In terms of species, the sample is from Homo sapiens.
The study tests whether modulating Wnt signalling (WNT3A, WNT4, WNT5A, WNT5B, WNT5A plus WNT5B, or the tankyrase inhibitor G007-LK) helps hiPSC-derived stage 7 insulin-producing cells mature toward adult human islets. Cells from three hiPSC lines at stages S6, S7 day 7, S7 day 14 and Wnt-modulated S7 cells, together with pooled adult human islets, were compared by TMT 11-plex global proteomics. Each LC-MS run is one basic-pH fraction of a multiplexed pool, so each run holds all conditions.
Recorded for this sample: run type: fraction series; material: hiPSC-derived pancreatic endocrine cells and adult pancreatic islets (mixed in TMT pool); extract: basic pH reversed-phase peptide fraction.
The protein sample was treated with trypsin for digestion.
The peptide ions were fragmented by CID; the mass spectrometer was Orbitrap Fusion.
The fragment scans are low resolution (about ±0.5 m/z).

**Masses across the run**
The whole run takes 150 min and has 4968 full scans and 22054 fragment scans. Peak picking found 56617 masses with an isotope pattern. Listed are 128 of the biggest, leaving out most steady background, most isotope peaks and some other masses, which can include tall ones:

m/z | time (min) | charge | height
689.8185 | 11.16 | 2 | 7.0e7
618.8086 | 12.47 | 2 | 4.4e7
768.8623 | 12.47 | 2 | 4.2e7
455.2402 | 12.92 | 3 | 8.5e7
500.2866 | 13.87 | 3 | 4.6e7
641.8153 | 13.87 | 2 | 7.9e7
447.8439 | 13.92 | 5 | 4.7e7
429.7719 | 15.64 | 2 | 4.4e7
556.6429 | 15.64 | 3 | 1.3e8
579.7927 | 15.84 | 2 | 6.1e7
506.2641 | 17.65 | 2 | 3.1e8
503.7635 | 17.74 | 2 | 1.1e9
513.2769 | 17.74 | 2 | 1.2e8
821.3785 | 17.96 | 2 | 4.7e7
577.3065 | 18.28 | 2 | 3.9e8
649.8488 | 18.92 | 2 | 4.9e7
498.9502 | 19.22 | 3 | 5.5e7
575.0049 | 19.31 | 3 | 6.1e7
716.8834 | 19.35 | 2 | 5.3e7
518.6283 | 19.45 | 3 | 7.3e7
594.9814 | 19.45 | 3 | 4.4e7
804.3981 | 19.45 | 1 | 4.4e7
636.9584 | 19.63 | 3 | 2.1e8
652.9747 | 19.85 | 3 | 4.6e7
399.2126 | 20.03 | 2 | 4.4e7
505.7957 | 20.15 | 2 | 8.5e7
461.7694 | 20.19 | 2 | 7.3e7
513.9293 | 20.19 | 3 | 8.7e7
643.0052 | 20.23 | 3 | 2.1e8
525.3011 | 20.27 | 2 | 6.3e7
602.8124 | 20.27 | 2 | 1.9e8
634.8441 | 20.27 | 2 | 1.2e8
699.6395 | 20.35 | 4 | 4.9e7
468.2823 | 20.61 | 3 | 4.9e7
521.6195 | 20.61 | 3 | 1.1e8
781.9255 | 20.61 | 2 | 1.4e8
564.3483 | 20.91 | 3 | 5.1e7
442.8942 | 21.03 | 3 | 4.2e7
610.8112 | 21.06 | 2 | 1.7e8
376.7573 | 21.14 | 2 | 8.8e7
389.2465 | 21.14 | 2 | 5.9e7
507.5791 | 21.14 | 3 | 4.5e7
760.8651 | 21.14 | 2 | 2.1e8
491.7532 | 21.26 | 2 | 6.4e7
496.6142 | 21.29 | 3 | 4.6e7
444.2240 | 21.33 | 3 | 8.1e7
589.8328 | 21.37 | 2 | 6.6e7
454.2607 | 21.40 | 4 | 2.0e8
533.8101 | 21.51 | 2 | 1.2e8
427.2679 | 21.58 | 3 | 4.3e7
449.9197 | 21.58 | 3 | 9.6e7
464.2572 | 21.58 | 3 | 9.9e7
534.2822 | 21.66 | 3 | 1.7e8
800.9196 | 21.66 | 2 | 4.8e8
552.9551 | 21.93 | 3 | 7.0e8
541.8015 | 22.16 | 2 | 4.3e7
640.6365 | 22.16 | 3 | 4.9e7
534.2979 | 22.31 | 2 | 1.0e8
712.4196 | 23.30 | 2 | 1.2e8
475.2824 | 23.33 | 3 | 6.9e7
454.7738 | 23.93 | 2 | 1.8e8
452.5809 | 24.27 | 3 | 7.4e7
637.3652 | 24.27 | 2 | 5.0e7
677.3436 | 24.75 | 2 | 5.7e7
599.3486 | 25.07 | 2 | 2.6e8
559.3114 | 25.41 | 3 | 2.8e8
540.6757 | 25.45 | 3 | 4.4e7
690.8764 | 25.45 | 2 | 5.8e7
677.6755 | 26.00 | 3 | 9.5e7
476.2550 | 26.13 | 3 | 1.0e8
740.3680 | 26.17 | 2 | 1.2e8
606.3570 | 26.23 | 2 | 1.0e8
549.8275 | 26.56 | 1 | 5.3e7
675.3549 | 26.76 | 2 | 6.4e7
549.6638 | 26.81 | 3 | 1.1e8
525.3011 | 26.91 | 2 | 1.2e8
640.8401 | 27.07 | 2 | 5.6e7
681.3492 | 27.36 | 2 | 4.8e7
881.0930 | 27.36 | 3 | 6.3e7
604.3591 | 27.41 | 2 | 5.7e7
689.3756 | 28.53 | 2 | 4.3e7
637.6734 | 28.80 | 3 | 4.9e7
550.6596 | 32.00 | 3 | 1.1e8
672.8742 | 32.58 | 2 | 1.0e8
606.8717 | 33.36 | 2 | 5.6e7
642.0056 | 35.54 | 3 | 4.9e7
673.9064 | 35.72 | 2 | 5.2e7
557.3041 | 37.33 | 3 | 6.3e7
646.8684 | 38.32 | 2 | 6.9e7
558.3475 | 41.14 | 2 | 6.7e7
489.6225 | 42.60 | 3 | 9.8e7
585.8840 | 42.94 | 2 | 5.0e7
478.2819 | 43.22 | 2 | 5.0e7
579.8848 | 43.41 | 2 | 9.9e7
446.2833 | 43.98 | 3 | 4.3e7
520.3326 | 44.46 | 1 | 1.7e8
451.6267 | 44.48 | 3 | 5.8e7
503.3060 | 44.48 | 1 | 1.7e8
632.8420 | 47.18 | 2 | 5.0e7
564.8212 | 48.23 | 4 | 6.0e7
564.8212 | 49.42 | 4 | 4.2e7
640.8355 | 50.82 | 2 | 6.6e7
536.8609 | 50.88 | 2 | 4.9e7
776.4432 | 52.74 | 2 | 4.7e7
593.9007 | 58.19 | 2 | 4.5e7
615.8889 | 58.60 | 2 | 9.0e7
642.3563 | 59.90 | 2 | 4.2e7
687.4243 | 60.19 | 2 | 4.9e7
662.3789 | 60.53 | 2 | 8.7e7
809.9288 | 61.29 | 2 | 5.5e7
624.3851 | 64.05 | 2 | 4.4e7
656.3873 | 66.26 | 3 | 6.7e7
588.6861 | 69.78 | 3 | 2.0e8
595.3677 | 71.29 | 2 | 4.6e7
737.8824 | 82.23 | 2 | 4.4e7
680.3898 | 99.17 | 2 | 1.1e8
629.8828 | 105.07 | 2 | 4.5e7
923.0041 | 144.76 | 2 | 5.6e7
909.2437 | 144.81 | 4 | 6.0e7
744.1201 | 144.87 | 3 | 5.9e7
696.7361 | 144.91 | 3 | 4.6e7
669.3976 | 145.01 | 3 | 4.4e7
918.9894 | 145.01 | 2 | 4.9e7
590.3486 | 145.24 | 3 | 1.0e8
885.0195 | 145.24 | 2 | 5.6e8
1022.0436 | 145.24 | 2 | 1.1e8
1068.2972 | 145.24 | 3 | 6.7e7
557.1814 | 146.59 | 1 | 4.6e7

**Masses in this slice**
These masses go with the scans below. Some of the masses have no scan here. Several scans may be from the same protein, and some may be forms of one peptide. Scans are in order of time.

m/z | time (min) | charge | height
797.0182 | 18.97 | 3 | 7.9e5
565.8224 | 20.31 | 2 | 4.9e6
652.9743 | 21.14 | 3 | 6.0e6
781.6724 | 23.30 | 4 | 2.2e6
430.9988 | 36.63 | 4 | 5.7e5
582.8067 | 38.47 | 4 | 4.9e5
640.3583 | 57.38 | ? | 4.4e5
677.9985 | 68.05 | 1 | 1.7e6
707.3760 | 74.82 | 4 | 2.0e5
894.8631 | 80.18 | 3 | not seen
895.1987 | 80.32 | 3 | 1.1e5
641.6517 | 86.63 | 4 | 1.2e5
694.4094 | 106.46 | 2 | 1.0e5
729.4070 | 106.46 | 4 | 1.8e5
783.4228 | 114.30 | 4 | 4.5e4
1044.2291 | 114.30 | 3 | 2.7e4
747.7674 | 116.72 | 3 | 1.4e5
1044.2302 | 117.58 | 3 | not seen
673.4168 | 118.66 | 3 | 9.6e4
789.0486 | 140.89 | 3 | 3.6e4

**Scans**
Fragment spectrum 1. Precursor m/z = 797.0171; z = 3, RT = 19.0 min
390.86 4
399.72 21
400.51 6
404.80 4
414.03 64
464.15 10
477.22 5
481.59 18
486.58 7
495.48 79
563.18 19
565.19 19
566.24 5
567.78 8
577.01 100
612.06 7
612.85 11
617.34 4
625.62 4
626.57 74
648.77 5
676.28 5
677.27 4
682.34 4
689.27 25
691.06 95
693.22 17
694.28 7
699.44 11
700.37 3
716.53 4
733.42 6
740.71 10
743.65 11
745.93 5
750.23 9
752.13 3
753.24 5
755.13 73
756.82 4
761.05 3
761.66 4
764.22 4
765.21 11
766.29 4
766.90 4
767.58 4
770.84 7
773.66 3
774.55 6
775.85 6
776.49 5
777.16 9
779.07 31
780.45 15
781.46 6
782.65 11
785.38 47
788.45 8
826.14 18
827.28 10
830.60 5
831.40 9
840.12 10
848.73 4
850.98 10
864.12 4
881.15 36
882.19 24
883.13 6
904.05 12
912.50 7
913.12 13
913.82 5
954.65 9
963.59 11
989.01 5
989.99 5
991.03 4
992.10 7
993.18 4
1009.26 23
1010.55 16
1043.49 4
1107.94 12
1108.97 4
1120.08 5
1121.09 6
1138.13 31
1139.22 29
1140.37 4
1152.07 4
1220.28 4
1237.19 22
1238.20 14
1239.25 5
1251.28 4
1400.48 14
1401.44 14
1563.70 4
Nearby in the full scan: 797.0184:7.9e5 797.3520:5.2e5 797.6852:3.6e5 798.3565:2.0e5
Ion assignments: {"464.15": "y3", "565.19": "y4", "693.22": "y5", "881.15": "y7", "1009.26": "y8", "1138.13": "y9", "1237.19": "y10", "1400.48": "y11", "1563.70": "y12", "782.65": "y12^2", "850.98": "y13^2", "477.22": "b2", "689.27": "b4", "826.14": "b5", "414.03": "b5^2", "495.48": "b6^2", "577.01": "b7^2", "1251.28": "b8", "626.57": "b8^2", "691.06": "b9^2", "755.13": "b10^2", "848.73": "b12^2", "913.12": "b13^2", "963.59": "b14^2", "1043.49": "b15^2", "1107.94": "b16^2", "777.16": "y6-NH3", "567.78": "y13^3 or b7-H2O^2", "566.24": "y4 13C", "694.28": "y5 13C", "827.28": "b5 13C", "882.19": "y7 13C", "1238.20": "y10 13C", "1401.44": "y11 13C"}
Sequence: [TMT6plex]-SC[Carbamidomethyl]PDHYYVEQSTQTC[Carbamidomethyl]ER (0.99)

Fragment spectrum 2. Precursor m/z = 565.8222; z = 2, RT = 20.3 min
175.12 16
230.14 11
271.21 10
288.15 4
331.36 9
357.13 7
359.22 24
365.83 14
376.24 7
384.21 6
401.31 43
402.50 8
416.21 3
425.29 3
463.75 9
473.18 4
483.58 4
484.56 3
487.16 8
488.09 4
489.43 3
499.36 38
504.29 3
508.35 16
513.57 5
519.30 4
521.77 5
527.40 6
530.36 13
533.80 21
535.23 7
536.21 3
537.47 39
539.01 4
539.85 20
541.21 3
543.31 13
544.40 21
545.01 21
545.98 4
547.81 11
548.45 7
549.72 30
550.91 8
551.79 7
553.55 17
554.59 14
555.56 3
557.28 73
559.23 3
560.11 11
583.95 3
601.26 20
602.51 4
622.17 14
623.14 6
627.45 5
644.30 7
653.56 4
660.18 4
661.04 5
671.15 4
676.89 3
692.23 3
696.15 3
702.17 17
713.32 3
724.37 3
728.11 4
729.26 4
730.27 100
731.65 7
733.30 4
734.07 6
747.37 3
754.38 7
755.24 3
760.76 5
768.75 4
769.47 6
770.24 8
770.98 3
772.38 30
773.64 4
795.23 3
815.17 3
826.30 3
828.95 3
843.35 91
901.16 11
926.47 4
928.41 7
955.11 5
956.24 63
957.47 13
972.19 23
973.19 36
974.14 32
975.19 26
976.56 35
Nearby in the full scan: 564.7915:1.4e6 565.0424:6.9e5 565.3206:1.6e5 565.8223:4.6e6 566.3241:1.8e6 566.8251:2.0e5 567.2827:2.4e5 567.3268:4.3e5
Ion assignments: {"175.12": "y1", "288.15": "y2", "401.31": "y3", "530.36": "y4", "644.30": "y5", "772.38": "y6", "359.22": "b1", "487.16": "b2", "601.26": "b3", "730.27": "b4", "843.35": "b5", "271.21": "y2-NH3", "384.21": "y3-NH3", "754.38": "y6-H2O", "713.32": "b4-NH3", "826.30": "b5-NH3", "402.50": "y3 13C", "755.24": "y6-H2O 13C"}
Sequence: [TMT6plex]-EQNELIR (0.90)

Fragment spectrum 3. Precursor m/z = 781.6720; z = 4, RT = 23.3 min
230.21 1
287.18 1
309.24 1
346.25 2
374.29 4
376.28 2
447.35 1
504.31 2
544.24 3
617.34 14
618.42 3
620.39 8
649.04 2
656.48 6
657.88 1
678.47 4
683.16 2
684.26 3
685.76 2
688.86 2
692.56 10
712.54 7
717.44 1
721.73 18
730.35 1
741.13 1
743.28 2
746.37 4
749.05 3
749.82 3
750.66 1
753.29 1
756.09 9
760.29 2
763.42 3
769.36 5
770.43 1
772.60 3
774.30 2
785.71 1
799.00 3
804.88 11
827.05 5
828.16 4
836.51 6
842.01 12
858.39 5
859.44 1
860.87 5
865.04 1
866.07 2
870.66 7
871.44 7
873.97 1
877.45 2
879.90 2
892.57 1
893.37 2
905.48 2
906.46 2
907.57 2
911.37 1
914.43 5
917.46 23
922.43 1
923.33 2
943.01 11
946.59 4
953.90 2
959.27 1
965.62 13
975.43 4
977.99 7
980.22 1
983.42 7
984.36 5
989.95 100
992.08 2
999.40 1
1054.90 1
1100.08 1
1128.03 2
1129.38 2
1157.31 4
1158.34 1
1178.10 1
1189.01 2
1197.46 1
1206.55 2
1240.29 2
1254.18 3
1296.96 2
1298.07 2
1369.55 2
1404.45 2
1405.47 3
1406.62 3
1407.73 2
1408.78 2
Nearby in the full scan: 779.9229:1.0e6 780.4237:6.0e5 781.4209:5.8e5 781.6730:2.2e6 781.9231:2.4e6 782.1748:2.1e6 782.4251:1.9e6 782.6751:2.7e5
Ion assignments: {"617.34": "y4", "858.39": "y7", "721.73": "y13^2", "914.43": "y17^2", "943.01": "y18^2", "804.88": "y21^3", "374.29": "b2", "544.24": "b4", "769.36": "b7", "620.39": "b9^2", "692.56": "b11^2", "749.05": "b12^2", "842.01": "b14^2", "877.45": "b15^2", "756.09": "b20^3", "1254.18": "b23^2", "618.42": "y4 13C", "770.43": "b7 13C", "859.44": "y7 13C"}
Sequence: [TMT6plex]-GSP[Oxidation]GPAGP[Oxidation]K[TMT6plex]GSP[Oxidation]GEAGRP[Oxidation]GEAGLP[Oxidation]GAK[TMT6plex] (0.75) / something unlisted (0.25)

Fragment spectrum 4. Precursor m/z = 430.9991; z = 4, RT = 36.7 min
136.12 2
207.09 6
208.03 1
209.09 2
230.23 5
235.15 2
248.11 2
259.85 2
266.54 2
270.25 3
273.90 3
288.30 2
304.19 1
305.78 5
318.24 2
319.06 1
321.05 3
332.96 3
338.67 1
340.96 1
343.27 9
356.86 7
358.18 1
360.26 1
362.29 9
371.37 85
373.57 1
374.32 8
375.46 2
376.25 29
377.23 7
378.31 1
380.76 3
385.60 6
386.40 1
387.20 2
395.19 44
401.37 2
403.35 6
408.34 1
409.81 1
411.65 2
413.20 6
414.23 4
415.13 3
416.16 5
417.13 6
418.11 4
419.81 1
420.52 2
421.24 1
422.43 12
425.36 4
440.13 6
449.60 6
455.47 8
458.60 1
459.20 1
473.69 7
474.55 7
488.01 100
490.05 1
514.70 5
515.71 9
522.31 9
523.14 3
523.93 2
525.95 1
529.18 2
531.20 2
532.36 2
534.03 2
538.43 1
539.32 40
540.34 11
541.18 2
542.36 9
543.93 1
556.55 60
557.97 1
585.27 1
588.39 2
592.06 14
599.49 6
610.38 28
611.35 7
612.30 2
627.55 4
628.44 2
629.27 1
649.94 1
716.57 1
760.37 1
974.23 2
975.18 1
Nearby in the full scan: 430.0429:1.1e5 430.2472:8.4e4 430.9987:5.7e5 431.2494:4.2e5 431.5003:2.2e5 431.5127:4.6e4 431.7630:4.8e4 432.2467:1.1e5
Ion assignments: {"376.25": "y1", "539.32": "y2", "610.38": "y3", "374.32": "y4^2", "514.70": "y7^2", "488.01": "b6^2", "556.55": "b7^2", "371.37": "b7^3", "592.06": "b8^2", "395.19": "b8^3", "522.31": "y2-NH3", "422.43": "b5-H2O^2 or y5-NH3^2", "136.12": "Y immonium", "377.23": "y1 13C", "523.14": "y2-NH3 13C", "540.34": "y2 13C", "611.35": "y3 13C"}
Sequence: [TMT6plex]-RC[Carbamidomethyl]FPAIHAYK[TMT6plex] (0.99)

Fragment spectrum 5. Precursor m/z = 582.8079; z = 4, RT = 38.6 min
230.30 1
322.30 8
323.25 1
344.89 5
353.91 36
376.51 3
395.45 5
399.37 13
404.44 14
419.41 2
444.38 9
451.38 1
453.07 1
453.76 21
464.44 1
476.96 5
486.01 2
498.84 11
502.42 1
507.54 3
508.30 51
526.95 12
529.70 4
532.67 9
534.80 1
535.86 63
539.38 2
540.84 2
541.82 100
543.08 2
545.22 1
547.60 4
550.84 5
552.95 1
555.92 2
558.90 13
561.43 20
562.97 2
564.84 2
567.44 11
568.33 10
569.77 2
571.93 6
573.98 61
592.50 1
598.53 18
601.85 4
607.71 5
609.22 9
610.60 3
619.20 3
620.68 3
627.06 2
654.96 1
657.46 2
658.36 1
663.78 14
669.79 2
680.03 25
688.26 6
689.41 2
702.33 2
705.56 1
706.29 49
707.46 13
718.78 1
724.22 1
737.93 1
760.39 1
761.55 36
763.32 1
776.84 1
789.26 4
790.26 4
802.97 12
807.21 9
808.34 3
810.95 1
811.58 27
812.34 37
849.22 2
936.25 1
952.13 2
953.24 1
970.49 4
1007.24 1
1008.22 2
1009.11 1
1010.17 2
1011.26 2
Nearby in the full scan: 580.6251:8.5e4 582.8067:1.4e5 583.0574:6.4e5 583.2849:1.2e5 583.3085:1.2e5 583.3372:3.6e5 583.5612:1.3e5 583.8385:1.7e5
Ion assignments: {"322.30": "y2", "508.30": "y4", "609.22": "y5", "706.29": "y6", "353.91": "y6^2", "807.21": "y7", "404.44": "y7^2", "970.49": "y8", "567.44": "y9^2", "540.84": "b5^2", "598.53": "b6^2", "680.03": "b7^2", "453.76": "b7^3", "761.55": "b8^2", "812.34": "b9^2", "541.82": "b9^3", "573.98": "b10^3", "688.26": "y6-H2O", "802.97": "b9-H2O^2", "689.41": "y6-H2O 13C", "707.46": "y6 13C", "808.34": "y7 13C"}
Sequence: [TMT6plex]-HIK[TMT6plex]ENDYYTPTGEFR (0.99)

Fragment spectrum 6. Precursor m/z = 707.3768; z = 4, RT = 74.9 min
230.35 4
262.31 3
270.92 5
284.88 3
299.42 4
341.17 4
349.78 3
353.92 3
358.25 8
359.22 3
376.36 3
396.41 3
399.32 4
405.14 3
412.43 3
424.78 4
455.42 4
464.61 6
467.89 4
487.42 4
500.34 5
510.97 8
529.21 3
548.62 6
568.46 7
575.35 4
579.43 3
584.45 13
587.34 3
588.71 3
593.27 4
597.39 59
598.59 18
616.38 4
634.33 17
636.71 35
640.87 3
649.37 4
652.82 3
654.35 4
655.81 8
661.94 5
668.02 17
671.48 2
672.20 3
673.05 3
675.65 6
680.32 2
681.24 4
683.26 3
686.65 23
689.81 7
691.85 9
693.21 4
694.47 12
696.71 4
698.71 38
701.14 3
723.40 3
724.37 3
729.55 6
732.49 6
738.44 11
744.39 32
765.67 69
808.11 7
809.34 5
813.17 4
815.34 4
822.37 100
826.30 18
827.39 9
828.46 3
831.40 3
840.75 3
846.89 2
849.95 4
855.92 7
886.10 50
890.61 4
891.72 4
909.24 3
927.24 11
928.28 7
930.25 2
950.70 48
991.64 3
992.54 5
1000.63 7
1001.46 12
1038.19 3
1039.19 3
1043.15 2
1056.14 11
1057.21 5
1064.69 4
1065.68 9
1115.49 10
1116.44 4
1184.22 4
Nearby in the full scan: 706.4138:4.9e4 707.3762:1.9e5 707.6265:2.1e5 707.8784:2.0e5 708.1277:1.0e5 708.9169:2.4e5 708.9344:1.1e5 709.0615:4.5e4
Ion assignments: {"500.34": "y4", "597.39": "y5", "826.30": "y7", "927.24": "y8", "358.25": "b1", "568.46": "b3", "815.34": "b5", "636.71": "b7^2", "765.67": "b9^2", "822.37": "b10^2", "886.10": "b11^2", "950.70": "b12^2", "1001.46": "b13^2", "1115.49": "b15^2", "1056.14": "b14-H2O^2", "598.59": "y5 13C", "827.39": "y7 13C", "928.28": "y8 13C"}
Sequence: [TMT6plex]-QPISC[Carbamidomethyl]VK[TMT6plex]EEIQETQTPTHSR (0.99)

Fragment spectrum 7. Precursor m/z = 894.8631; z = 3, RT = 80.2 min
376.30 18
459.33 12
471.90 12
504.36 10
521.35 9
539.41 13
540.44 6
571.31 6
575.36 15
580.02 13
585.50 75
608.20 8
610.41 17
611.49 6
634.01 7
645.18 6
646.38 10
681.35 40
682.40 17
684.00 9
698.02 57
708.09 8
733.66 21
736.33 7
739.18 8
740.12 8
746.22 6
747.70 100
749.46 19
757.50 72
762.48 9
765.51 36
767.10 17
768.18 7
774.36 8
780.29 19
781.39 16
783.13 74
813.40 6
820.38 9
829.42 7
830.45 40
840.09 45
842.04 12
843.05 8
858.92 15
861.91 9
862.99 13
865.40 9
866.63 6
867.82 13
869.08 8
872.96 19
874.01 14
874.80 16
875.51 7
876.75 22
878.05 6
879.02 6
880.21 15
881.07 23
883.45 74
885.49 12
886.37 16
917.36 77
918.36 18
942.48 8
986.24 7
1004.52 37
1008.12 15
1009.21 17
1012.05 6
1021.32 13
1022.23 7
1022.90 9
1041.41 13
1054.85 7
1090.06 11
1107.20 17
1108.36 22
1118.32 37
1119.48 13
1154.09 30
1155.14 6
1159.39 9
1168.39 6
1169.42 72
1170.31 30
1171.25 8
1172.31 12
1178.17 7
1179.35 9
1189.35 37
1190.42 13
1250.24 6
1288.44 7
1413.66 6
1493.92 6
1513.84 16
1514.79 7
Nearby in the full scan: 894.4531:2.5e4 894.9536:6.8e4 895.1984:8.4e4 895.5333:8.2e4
Ion assignments: {"376.30": "y1", "504.36": "y2", "575.36": "y3", "646.38": "y4", "820.38": "y6", "917.36": "y7", "459.33": "y7^2", "1004.52": "y8", "1118.32": "y9", "1189.35": "y10", "1288.44": "y11", "1513.84": "y13", "757.50": "y13^2", "813.40": "b3", "942.48": "b4", "471.90": "b4^2", "1041.41": "b5", "521.35": "b5^2", "1169.42": "b6", "585.50": "b6^2", "634.01": "b7^2", "698.02": "b8^2", "1493.92": "b9", "747.70": "b9^2", "783.13": "b10^2", "840.09": "b11^2", "883.45": "b12^2", "1090.06": "b17^2", "1154.09": "b18^2", "918.36": "y7 13C", "1119.48": "y9 13C", "1170.31": "b6 13C", "1190.42": "y10 13C", "1514.79": "y13 13C"}
Sequence: [TMT6plex]-K[TMT6plex]LLEVQPQVANSPSSAAQK[TMT6plex] (0.99)

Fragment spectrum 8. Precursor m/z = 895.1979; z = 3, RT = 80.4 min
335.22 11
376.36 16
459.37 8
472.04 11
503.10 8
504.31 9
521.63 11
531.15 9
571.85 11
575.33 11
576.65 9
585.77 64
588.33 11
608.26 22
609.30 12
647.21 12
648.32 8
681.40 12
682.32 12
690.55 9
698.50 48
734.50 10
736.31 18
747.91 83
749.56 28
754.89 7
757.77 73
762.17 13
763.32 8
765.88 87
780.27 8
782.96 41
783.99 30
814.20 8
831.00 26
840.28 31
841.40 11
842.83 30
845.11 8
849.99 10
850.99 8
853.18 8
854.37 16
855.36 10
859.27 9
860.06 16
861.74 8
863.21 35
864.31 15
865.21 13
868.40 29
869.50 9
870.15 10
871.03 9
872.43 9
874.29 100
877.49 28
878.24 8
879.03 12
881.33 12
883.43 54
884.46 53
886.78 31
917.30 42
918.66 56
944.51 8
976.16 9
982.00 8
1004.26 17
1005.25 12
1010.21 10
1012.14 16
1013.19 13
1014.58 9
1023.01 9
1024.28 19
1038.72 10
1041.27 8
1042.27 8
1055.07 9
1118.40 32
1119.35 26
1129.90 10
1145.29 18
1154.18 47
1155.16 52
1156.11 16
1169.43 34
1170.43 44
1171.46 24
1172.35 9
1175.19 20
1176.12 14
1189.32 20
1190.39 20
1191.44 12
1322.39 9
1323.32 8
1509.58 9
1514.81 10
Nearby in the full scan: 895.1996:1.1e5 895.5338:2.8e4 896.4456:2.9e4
Ion assignments: {"504.31": "y2", "575.33": "y3", "917.30": "y7", "459.37": "y7^2", "1004.26": "y8", "1118.40": "y9", "1189.32": "y10", "757.77": "y13^2", "1169.43": "b6", "747.91": "b9^2", "782.96": "b10^2", "840.28": "b11^2", "883.43": "b12^2", "1154.18": "b18^2", "861.74": "y15-H2O^2", "831.00": "b11-H2O^2", "1005.25": "y8 13C", "1119.35": "y9 13C"}
Sequence: [TMT6plex]-K[TMT6plex]LLEVQPQVANSPSSAAQK[TMT6plex] selected as M+1 (0.98)

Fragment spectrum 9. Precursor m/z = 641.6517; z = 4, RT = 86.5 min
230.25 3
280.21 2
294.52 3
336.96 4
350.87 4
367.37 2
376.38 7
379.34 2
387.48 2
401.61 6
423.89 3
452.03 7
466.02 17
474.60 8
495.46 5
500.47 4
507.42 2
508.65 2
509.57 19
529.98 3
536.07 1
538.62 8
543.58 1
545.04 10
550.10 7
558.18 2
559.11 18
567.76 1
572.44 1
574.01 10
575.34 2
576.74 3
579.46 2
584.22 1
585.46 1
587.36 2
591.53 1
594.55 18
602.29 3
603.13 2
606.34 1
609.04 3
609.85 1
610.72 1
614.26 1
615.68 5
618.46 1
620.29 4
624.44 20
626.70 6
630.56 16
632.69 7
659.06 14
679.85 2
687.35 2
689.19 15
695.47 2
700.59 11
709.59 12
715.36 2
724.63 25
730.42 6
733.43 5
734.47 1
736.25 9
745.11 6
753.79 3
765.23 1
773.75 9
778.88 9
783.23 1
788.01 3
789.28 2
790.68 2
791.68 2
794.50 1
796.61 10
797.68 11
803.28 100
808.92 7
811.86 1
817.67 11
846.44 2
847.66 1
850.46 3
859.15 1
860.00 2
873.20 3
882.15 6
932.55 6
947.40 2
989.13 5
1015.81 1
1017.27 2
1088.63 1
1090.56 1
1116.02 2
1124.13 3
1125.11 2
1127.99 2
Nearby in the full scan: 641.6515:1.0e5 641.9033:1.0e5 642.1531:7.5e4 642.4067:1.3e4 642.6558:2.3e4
Ion assignments: {"376.38": "y1", "733.43": "y2", "574.01": "y6^2", "624.44": "y7^2", "689.19": "y8^2", "724.63": "y9^2", "817.67": "y11^2", "882.15": "y12^2", "932.55": "y13^2", "989.13": "y14^2", "700.59": "b2", "466.02": "b4^2", "509.57": "b5^2", "559.11": "b6^2", "594.55": "b7^2", "659.06": "b8^2", "709.59": "b9^2", "745.11": "b10^2", "773.75": "y10^2 or a3", "734.47": "y2 13C"}
Sequence: [TMT6plex]-K[TMT6plex]ITESVAETAQTIK[TMT6plex]K[TMT6plex] (0.99)

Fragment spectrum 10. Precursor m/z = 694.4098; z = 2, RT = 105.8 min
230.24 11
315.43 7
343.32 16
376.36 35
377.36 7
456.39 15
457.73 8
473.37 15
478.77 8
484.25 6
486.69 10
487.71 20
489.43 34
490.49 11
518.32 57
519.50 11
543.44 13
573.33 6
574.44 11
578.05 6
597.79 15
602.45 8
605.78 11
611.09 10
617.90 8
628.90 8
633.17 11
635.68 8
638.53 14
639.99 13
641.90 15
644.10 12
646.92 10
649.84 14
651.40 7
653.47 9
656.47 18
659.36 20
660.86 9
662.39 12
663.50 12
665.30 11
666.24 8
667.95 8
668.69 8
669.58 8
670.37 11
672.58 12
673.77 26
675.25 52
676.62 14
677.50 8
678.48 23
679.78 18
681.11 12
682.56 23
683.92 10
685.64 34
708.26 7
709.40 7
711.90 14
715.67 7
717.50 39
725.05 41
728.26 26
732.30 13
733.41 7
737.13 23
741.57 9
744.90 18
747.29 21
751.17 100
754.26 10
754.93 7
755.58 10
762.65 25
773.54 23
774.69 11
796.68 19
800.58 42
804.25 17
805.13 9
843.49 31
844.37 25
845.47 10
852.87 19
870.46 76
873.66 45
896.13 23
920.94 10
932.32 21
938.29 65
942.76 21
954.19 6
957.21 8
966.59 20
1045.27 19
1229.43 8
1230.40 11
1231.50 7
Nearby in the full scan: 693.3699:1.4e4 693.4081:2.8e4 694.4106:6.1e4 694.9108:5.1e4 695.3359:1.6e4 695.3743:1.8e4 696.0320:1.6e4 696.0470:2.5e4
Ion assignments: {"518.32": "y5", "633.17": "y6", "732.30": "y7", "932.32": "y9", "343.32": "b1", "456.39": "b2", "543.44": "b3", "656.47": "b4", "755.58": "b5", "870.46": "b6", "685.64": "precursor-H2O^2", "519.50": "y5 13C", "733.41": "y7 13C"}
Sequence: [TMT6plex]-LLSLVDSAGQR (0.99)

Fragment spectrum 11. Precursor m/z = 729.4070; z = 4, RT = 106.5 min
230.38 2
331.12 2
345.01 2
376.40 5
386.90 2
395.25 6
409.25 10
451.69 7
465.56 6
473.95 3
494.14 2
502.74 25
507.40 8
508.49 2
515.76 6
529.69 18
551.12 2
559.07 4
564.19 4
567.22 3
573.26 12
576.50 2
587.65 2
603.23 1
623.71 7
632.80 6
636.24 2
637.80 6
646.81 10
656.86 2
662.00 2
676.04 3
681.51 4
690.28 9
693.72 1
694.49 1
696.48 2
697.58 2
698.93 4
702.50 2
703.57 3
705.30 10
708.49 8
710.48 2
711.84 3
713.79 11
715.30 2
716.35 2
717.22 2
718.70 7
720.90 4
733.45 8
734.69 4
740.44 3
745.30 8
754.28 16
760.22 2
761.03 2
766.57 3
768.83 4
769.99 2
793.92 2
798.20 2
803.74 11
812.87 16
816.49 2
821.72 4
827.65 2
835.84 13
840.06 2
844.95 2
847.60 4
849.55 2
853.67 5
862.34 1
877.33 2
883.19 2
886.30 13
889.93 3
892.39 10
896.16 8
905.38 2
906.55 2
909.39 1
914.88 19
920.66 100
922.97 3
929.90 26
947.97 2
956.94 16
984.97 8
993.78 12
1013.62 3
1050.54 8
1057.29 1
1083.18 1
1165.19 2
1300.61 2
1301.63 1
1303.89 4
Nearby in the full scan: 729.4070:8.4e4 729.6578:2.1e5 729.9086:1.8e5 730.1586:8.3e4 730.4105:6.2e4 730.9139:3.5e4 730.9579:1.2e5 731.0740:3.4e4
Ion assignments: {"376.40": "y1", "507.40": "y2", "733.45": "y4", "502.74": "y6^2", "705.30": "y9^2", "812.87": "y11^2", "886.30": "y12^2", "993.78": "y14^2", "409.25": "b3^2", "529.69": "b5^2", "573.26": "b6^2", "646.81": "b7^2", "690.28": "b8^2", "754.28": "b9^2", "835.84": "b10^2", "892.39": "b11^2", "956.94": "b12^2", "1013.62": "b13^2", "920.66": "y13-H2O^2", "803.74": "b16^3 or y11-H2O^2", "929.90": "y13^2 or b4", "508.49": "y2 13C"}
Sequence: [TMT6plex]-K[TMT6plex]TQLQSFSQYIENRPEMK[TMT6plex] (0.99)

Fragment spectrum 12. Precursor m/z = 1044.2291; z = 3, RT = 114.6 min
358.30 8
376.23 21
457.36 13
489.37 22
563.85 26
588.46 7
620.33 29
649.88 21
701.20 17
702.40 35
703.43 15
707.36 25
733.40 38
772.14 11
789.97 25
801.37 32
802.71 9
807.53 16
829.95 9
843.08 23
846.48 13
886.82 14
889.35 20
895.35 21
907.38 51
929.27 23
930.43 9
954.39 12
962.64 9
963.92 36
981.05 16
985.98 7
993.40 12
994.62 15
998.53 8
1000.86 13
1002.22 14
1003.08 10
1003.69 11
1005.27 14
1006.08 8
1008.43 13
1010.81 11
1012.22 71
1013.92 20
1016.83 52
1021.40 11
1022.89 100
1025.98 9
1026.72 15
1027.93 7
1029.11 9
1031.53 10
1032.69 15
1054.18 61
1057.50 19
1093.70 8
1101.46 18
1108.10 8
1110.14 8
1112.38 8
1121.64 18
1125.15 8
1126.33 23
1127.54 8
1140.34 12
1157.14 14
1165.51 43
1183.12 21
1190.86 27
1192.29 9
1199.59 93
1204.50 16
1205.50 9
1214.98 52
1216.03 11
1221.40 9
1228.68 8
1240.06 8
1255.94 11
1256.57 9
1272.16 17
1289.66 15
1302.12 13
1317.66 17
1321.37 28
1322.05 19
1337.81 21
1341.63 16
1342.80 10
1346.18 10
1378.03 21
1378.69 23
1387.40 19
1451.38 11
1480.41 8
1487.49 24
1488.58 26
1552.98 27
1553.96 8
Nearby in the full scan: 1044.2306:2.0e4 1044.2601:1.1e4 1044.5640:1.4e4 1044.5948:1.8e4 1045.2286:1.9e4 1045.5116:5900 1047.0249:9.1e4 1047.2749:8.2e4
Ion assignments: {"376.23": "y1", "588.46": "y3", "702.40": "y4", "801.37": "y5", "929.27": "y6", "1057.50": "y7", "1204.50": "y8", "1317.66": "y9", "701.20": "b2", "954.39": "b5", "1126.33": "b7", "563.85": "b7^2", "649.88": "b9^2", "707.36": "b10^2", "807.53": "b12^2", "843.08": "b13^2", "907.38": "b14^2", "963.92": "b15^2", "1101.46": "b17^2", "1165.51": "b18^2", "1214.98": "b19^2", "1272.16": "b20^2", "1321.37": "b21^2", "1378.03": "b22^2", "993.40": "b6-H2O", "703.43": "y4 13C", "930.43": "y6 13C", "1205.50": "y8 13C"}
Sequence: [TMT6plex]-K[TMT6plex]NPGVGN[Deamidated]GDDEAAELM[Oxidation]QQVNVLK[TMT6plex] (0.90)

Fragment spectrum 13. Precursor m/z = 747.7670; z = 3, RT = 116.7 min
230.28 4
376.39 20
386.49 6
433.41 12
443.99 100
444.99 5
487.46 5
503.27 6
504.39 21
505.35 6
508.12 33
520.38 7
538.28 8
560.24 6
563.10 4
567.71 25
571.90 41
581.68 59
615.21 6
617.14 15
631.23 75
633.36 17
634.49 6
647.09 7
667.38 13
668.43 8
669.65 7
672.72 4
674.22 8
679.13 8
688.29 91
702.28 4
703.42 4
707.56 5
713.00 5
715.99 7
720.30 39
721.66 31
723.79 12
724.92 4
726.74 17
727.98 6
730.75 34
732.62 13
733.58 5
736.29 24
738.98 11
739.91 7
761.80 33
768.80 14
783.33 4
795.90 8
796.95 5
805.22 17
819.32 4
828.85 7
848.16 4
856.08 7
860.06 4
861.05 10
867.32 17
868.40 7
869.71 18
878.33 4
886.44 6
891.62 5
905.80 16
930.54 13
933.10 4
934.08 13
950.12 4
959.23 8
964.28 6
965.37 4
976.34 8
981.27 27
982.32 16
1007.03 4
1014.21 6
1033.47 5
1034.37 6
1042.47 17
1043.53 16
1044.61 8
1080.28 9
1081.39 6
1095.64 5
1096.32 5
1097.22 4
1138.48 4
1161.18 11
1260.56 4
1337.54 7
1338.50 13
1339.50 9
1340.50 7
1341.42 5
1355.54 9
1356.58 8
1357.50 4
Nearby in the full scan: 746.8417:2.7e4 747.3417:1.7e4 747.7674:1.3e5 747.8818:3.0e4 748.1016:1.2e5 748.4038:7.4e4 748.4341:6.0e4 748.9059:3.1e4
Ion assignments: {"376.39": "y1", "504.39": "y2", "633.36": "y3", "720.30": "y4", "867.32": "y5", "981.27": "y6", "1355.54": "y9", "736.29": "y10^2", "886.44": "b4", "443.99": "b4^2", "508.12": "b5^2", "581.68": "b6^2", "631.23": "b7^2", "688.29": "b8^2", "761.80": "b9^2", "805.22": "b10^2", "869.71": "b11^2", "505.35": "y2 13C", "634.49": "y3 13C", "868.40": "y5 13C", "982.32": "y6 13C", "1356.58": "y9 13C"}
Sequence: [TMT6plex]-K[TMT6plex]ALDQFVNFSEQK[TMT6plex] (0.99)

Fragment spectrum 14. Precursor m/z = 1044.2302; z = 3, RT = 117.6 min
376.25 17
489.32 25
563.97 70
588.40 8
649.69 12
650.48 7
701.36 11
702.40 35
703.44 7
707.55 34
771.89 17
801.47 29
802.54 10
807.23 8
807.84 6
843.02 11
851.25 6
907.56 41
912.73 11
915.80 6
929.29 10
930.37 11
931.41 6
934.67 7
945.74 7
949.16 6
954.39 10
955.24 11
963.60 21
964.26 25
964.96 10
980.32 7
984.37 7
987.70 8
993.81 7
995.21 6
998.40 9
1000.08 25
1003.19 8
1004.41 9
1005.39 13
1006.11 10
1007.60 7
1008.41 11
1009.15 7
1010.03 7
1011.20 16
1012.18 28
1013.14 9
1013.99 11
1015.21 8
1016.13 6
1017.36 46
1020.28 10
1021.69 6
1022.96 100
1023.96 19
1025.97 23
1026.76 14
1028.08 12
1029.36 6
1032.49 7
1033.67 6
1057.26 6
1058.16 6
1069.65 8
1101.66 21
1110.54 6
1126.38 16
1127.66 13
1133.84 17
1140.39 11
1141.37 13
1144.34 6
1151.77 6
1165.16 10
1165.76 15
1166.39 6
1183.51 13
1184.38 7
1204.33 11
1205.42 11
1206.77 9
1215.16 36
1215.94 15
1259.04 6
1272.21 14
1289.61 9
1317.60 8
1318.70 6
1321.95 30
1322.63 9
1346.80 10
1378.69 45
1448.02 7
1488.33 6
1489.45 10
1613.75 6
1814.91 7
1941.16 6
The same precursor as scan 12, but 3 min later. The peaks in common include that scan's b18^2, b19^2, b20^2, y1, y3, y4, y5 and y9.
Ion assignments: {"376.25": "y1", "489.32": "y2", "588.40": "y3", "702.40": "y4", "801.47": "y5", "1317.60": "y9", "1003.19": "y16^2", "701.36": "b2", "563.97": "b7^2", "1183.51": "b8", "707.55": "b10^2", "771.89": "b11^2", "1613.75": "b12", "807.23": "b12^2", "843.02": "b13^2", "907.56": "b14^2", "964.26": "b15^2", "1101.66": "b17^2", "1165.76": "b18^2", "1215.16": "b19^2", "1272.21": "b20^2", "1321.95": "b21^2", "1378.69": "b22^2", "1814.91": "y14-H2O", "703.44": "y4 13C", "802.54": "y5 13C", "1184.38": "b8 13C", "1318.70": "y9 13C"}
Sequence: [TMT6plex]-K[TMT6plex]NPGVGN[Deamidated]GDDEAAELM[Oxidation]QQVNVLK[TMT6plex] (0.95)

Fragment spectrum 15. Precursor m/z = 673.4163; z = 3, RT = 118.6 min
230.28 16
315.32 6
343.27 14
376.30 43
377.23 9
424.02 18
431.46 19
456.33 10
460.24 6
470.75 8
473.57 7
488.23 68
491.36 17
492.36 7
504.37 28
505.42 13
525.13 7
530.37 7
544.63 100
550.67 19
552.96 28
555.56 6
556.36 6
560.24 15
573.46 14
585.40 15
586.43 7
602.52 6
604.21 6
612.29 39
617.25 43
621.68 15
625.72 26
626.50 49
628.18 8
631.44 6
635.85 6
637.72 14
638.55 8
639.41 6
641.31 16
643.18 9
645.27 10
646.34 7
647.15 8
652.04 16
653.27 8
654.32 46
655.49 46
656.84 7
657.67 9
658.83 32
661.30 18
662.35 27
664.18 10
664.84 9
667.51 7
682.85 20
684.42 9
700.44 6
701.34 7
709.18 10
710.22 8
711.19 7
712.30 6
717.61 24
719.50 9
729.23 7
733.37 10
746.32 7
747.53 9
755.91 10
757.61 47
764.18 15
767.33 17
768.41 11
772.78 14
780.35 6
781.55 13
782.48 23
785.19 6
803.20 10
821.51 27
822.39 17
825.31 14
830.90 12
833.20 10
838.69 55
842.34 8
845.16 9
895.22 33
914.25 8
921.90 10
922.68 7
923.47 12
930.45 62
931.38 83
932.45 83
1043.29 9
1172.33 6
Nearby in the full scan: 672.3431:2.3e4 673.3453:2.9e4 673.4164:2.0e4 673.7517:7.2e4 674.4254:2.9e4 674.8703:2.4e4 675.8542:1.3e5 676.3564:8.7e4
Ion assignments: {"376.30": "y1", "733.37": "y2", "424.02": "y3^2", "552.96": "y5^2", "617.25": "y6^2", "717.61": "y8^2", "838.69": "y10^2", "343.27": "b1", "456.33": "b2", "585.40": "b3", "684.42": "b4", "315.32": "a1", "377.23": "y1 13C", "586.43": "b3 13C"}
Sequence: [TMT6plex]-LIEVTEEELK[TMT6plex]K[TMT6plex] (0.99)

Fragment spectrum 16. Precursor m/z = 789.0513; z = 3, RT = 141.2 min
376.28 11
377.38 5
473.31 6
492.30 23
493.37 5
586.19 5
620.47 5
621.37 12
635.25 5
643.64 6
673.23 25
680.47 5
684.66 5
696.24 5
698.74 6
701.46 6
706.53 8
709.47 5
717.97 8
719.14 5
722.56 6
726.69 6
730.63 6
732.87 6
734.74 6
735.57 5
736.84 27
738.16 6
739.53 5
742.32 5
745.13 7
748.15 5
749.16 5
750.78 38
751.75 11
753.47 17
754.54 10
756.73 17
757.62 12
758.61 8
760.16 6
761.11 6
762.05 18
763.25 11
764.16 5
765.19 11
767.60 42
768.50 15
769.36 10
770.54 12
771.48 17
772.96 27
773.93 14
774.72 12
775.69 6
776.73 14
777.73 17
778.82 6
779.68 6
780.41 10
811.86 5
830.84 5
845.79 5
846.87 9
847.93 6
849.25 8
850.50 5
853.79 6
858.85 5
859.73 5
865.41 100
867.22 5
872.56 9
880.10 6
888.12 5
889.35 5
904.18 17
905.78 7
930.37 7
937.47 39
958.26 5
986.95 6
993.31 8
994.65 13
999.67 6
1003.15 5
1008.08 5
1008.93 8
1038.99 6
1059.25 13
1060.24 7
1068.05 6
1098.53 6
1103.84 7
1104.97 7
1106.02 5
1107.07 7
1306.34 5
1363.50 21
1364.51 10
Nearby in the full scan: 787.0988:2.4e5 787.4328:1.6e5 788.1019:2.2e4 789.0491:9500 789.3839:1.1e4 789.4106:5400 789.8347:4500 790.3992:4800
Ion assignments: {"621.37": "y6", "865.41": "y8", "492.30": "b2", "849.25": "b5", "750.78": "b12^2"}
Sequence: [TMT6plex]-FN[Deamidated]NWGGSLSLGHPFGATGC[Carbamidomethyl]R (0.95)

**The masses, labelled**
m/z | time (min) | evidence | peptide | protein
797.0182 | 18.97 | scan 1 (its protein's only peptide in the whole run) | [TMT6plex]-SC[Carbamidomethyl]PDHYYVEQSTQTC[Carbamidomethyl]ER | PCSK5 (rests on one peptide)
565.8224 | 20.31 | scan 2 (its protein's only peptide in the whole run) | [TMT6plex]-EQNELIR | RUFY1 (rests on one peptide)
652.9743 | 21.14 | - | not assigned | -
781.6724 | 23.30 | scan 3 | [TMT6plex]-GSP[Oxidation]GPAGP[Oxidation]K[TMT6plex]GSP[Oxidation]GEAGRP[Oxidation]GEAGLP[Oxidation]GAK[TMT6plex] (uncertain) | COL1A1, if the peptide is right
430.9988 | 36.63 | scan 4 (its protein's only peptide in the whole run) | [TMT6plex]-RC[Carbamidomethyl]FPAIHAYK[TMT6plex] | SLC44A2 (rests on one peptide)
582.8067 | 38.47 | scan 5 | [TMT6plex]-HIK[TMT6plex]ENDYYTPTGEFR | STT3A
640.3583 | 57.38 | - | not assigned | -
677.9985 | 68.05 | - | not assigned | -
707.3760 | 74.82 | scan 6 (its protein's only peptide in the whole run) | [TMT6plex]-QPISC[Carbamidomethyl]VK[TMT6plex]EEIQETQTPTHSR | NIFK (rests on one peptide)
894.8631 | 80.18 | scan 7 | [TMT6plex]-K[TMT6plex]LLEVQPQVANSPSSAAQK[TMT6plex] | EHBP1
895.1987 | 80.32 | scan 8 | [TMT6plex]-K[TMT6plex]LLEVQPQVANSPSSAAQK[TMT6plex] selected as M+1 | EHBP1
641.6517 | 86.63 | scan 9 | [TMT6plex]-K[TMT6plex]ITESVAETAQTIK[TMT6plex]K[TMT6plex] | SYAP1
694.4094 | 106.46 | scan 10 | [TMT6plex]-LLSLVDSAGQR | RNF213
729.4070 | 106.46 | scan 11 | [TMT6plex]-K[TMT6plex]TQLQSFSQYIENRPEMK[TMT6plex] | EHBP1
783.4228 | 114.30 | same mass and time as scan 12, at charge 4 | [TMT6plex]-K[TMT6plex]NPGVGN[Deamidated]GDDEAAELM[Oxidation]QQVNVLK[TMT6plex] | MAPRE1
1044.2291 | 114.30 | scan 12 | [TMT6plex]-K[TMT6plex]NPGVGN[Deamidated]GDDEAAELM[Oxidation]QQVNVLK[TMT6plex] | MAPRE1
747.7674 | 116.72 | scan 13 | [TMT6plex]-K[TMT6plex]ALDQFVNFSEQK[TMT6plex] | SMC3
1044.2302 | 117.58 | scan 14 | [TMT6plex]-K[TMT6plex]NPGVGN[Deamidated]GDDEAAELM[Oxidation]QQVNVLK[TMT6plex] | MAPRE1
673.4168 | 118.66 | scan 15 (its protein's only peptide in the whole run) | [TMT6plex]-LIEVTEEELK[TMT6plex]K[TMT6plex] | CYB5R4 (rests on one peptide)
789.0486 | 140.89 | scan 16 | [TMT6plex]-FN[Deamidated]NWGGSLSLGHPFGATGC[Carbamidomethyl]R | HADHB

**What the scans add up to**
- Scans 7, 8 and 11: 2 peptides of EH domain-binding protein 1 (EHBP1, Q8NDI1). These scans cover residues 953-971 and 1014-1031 of its 1231 residues.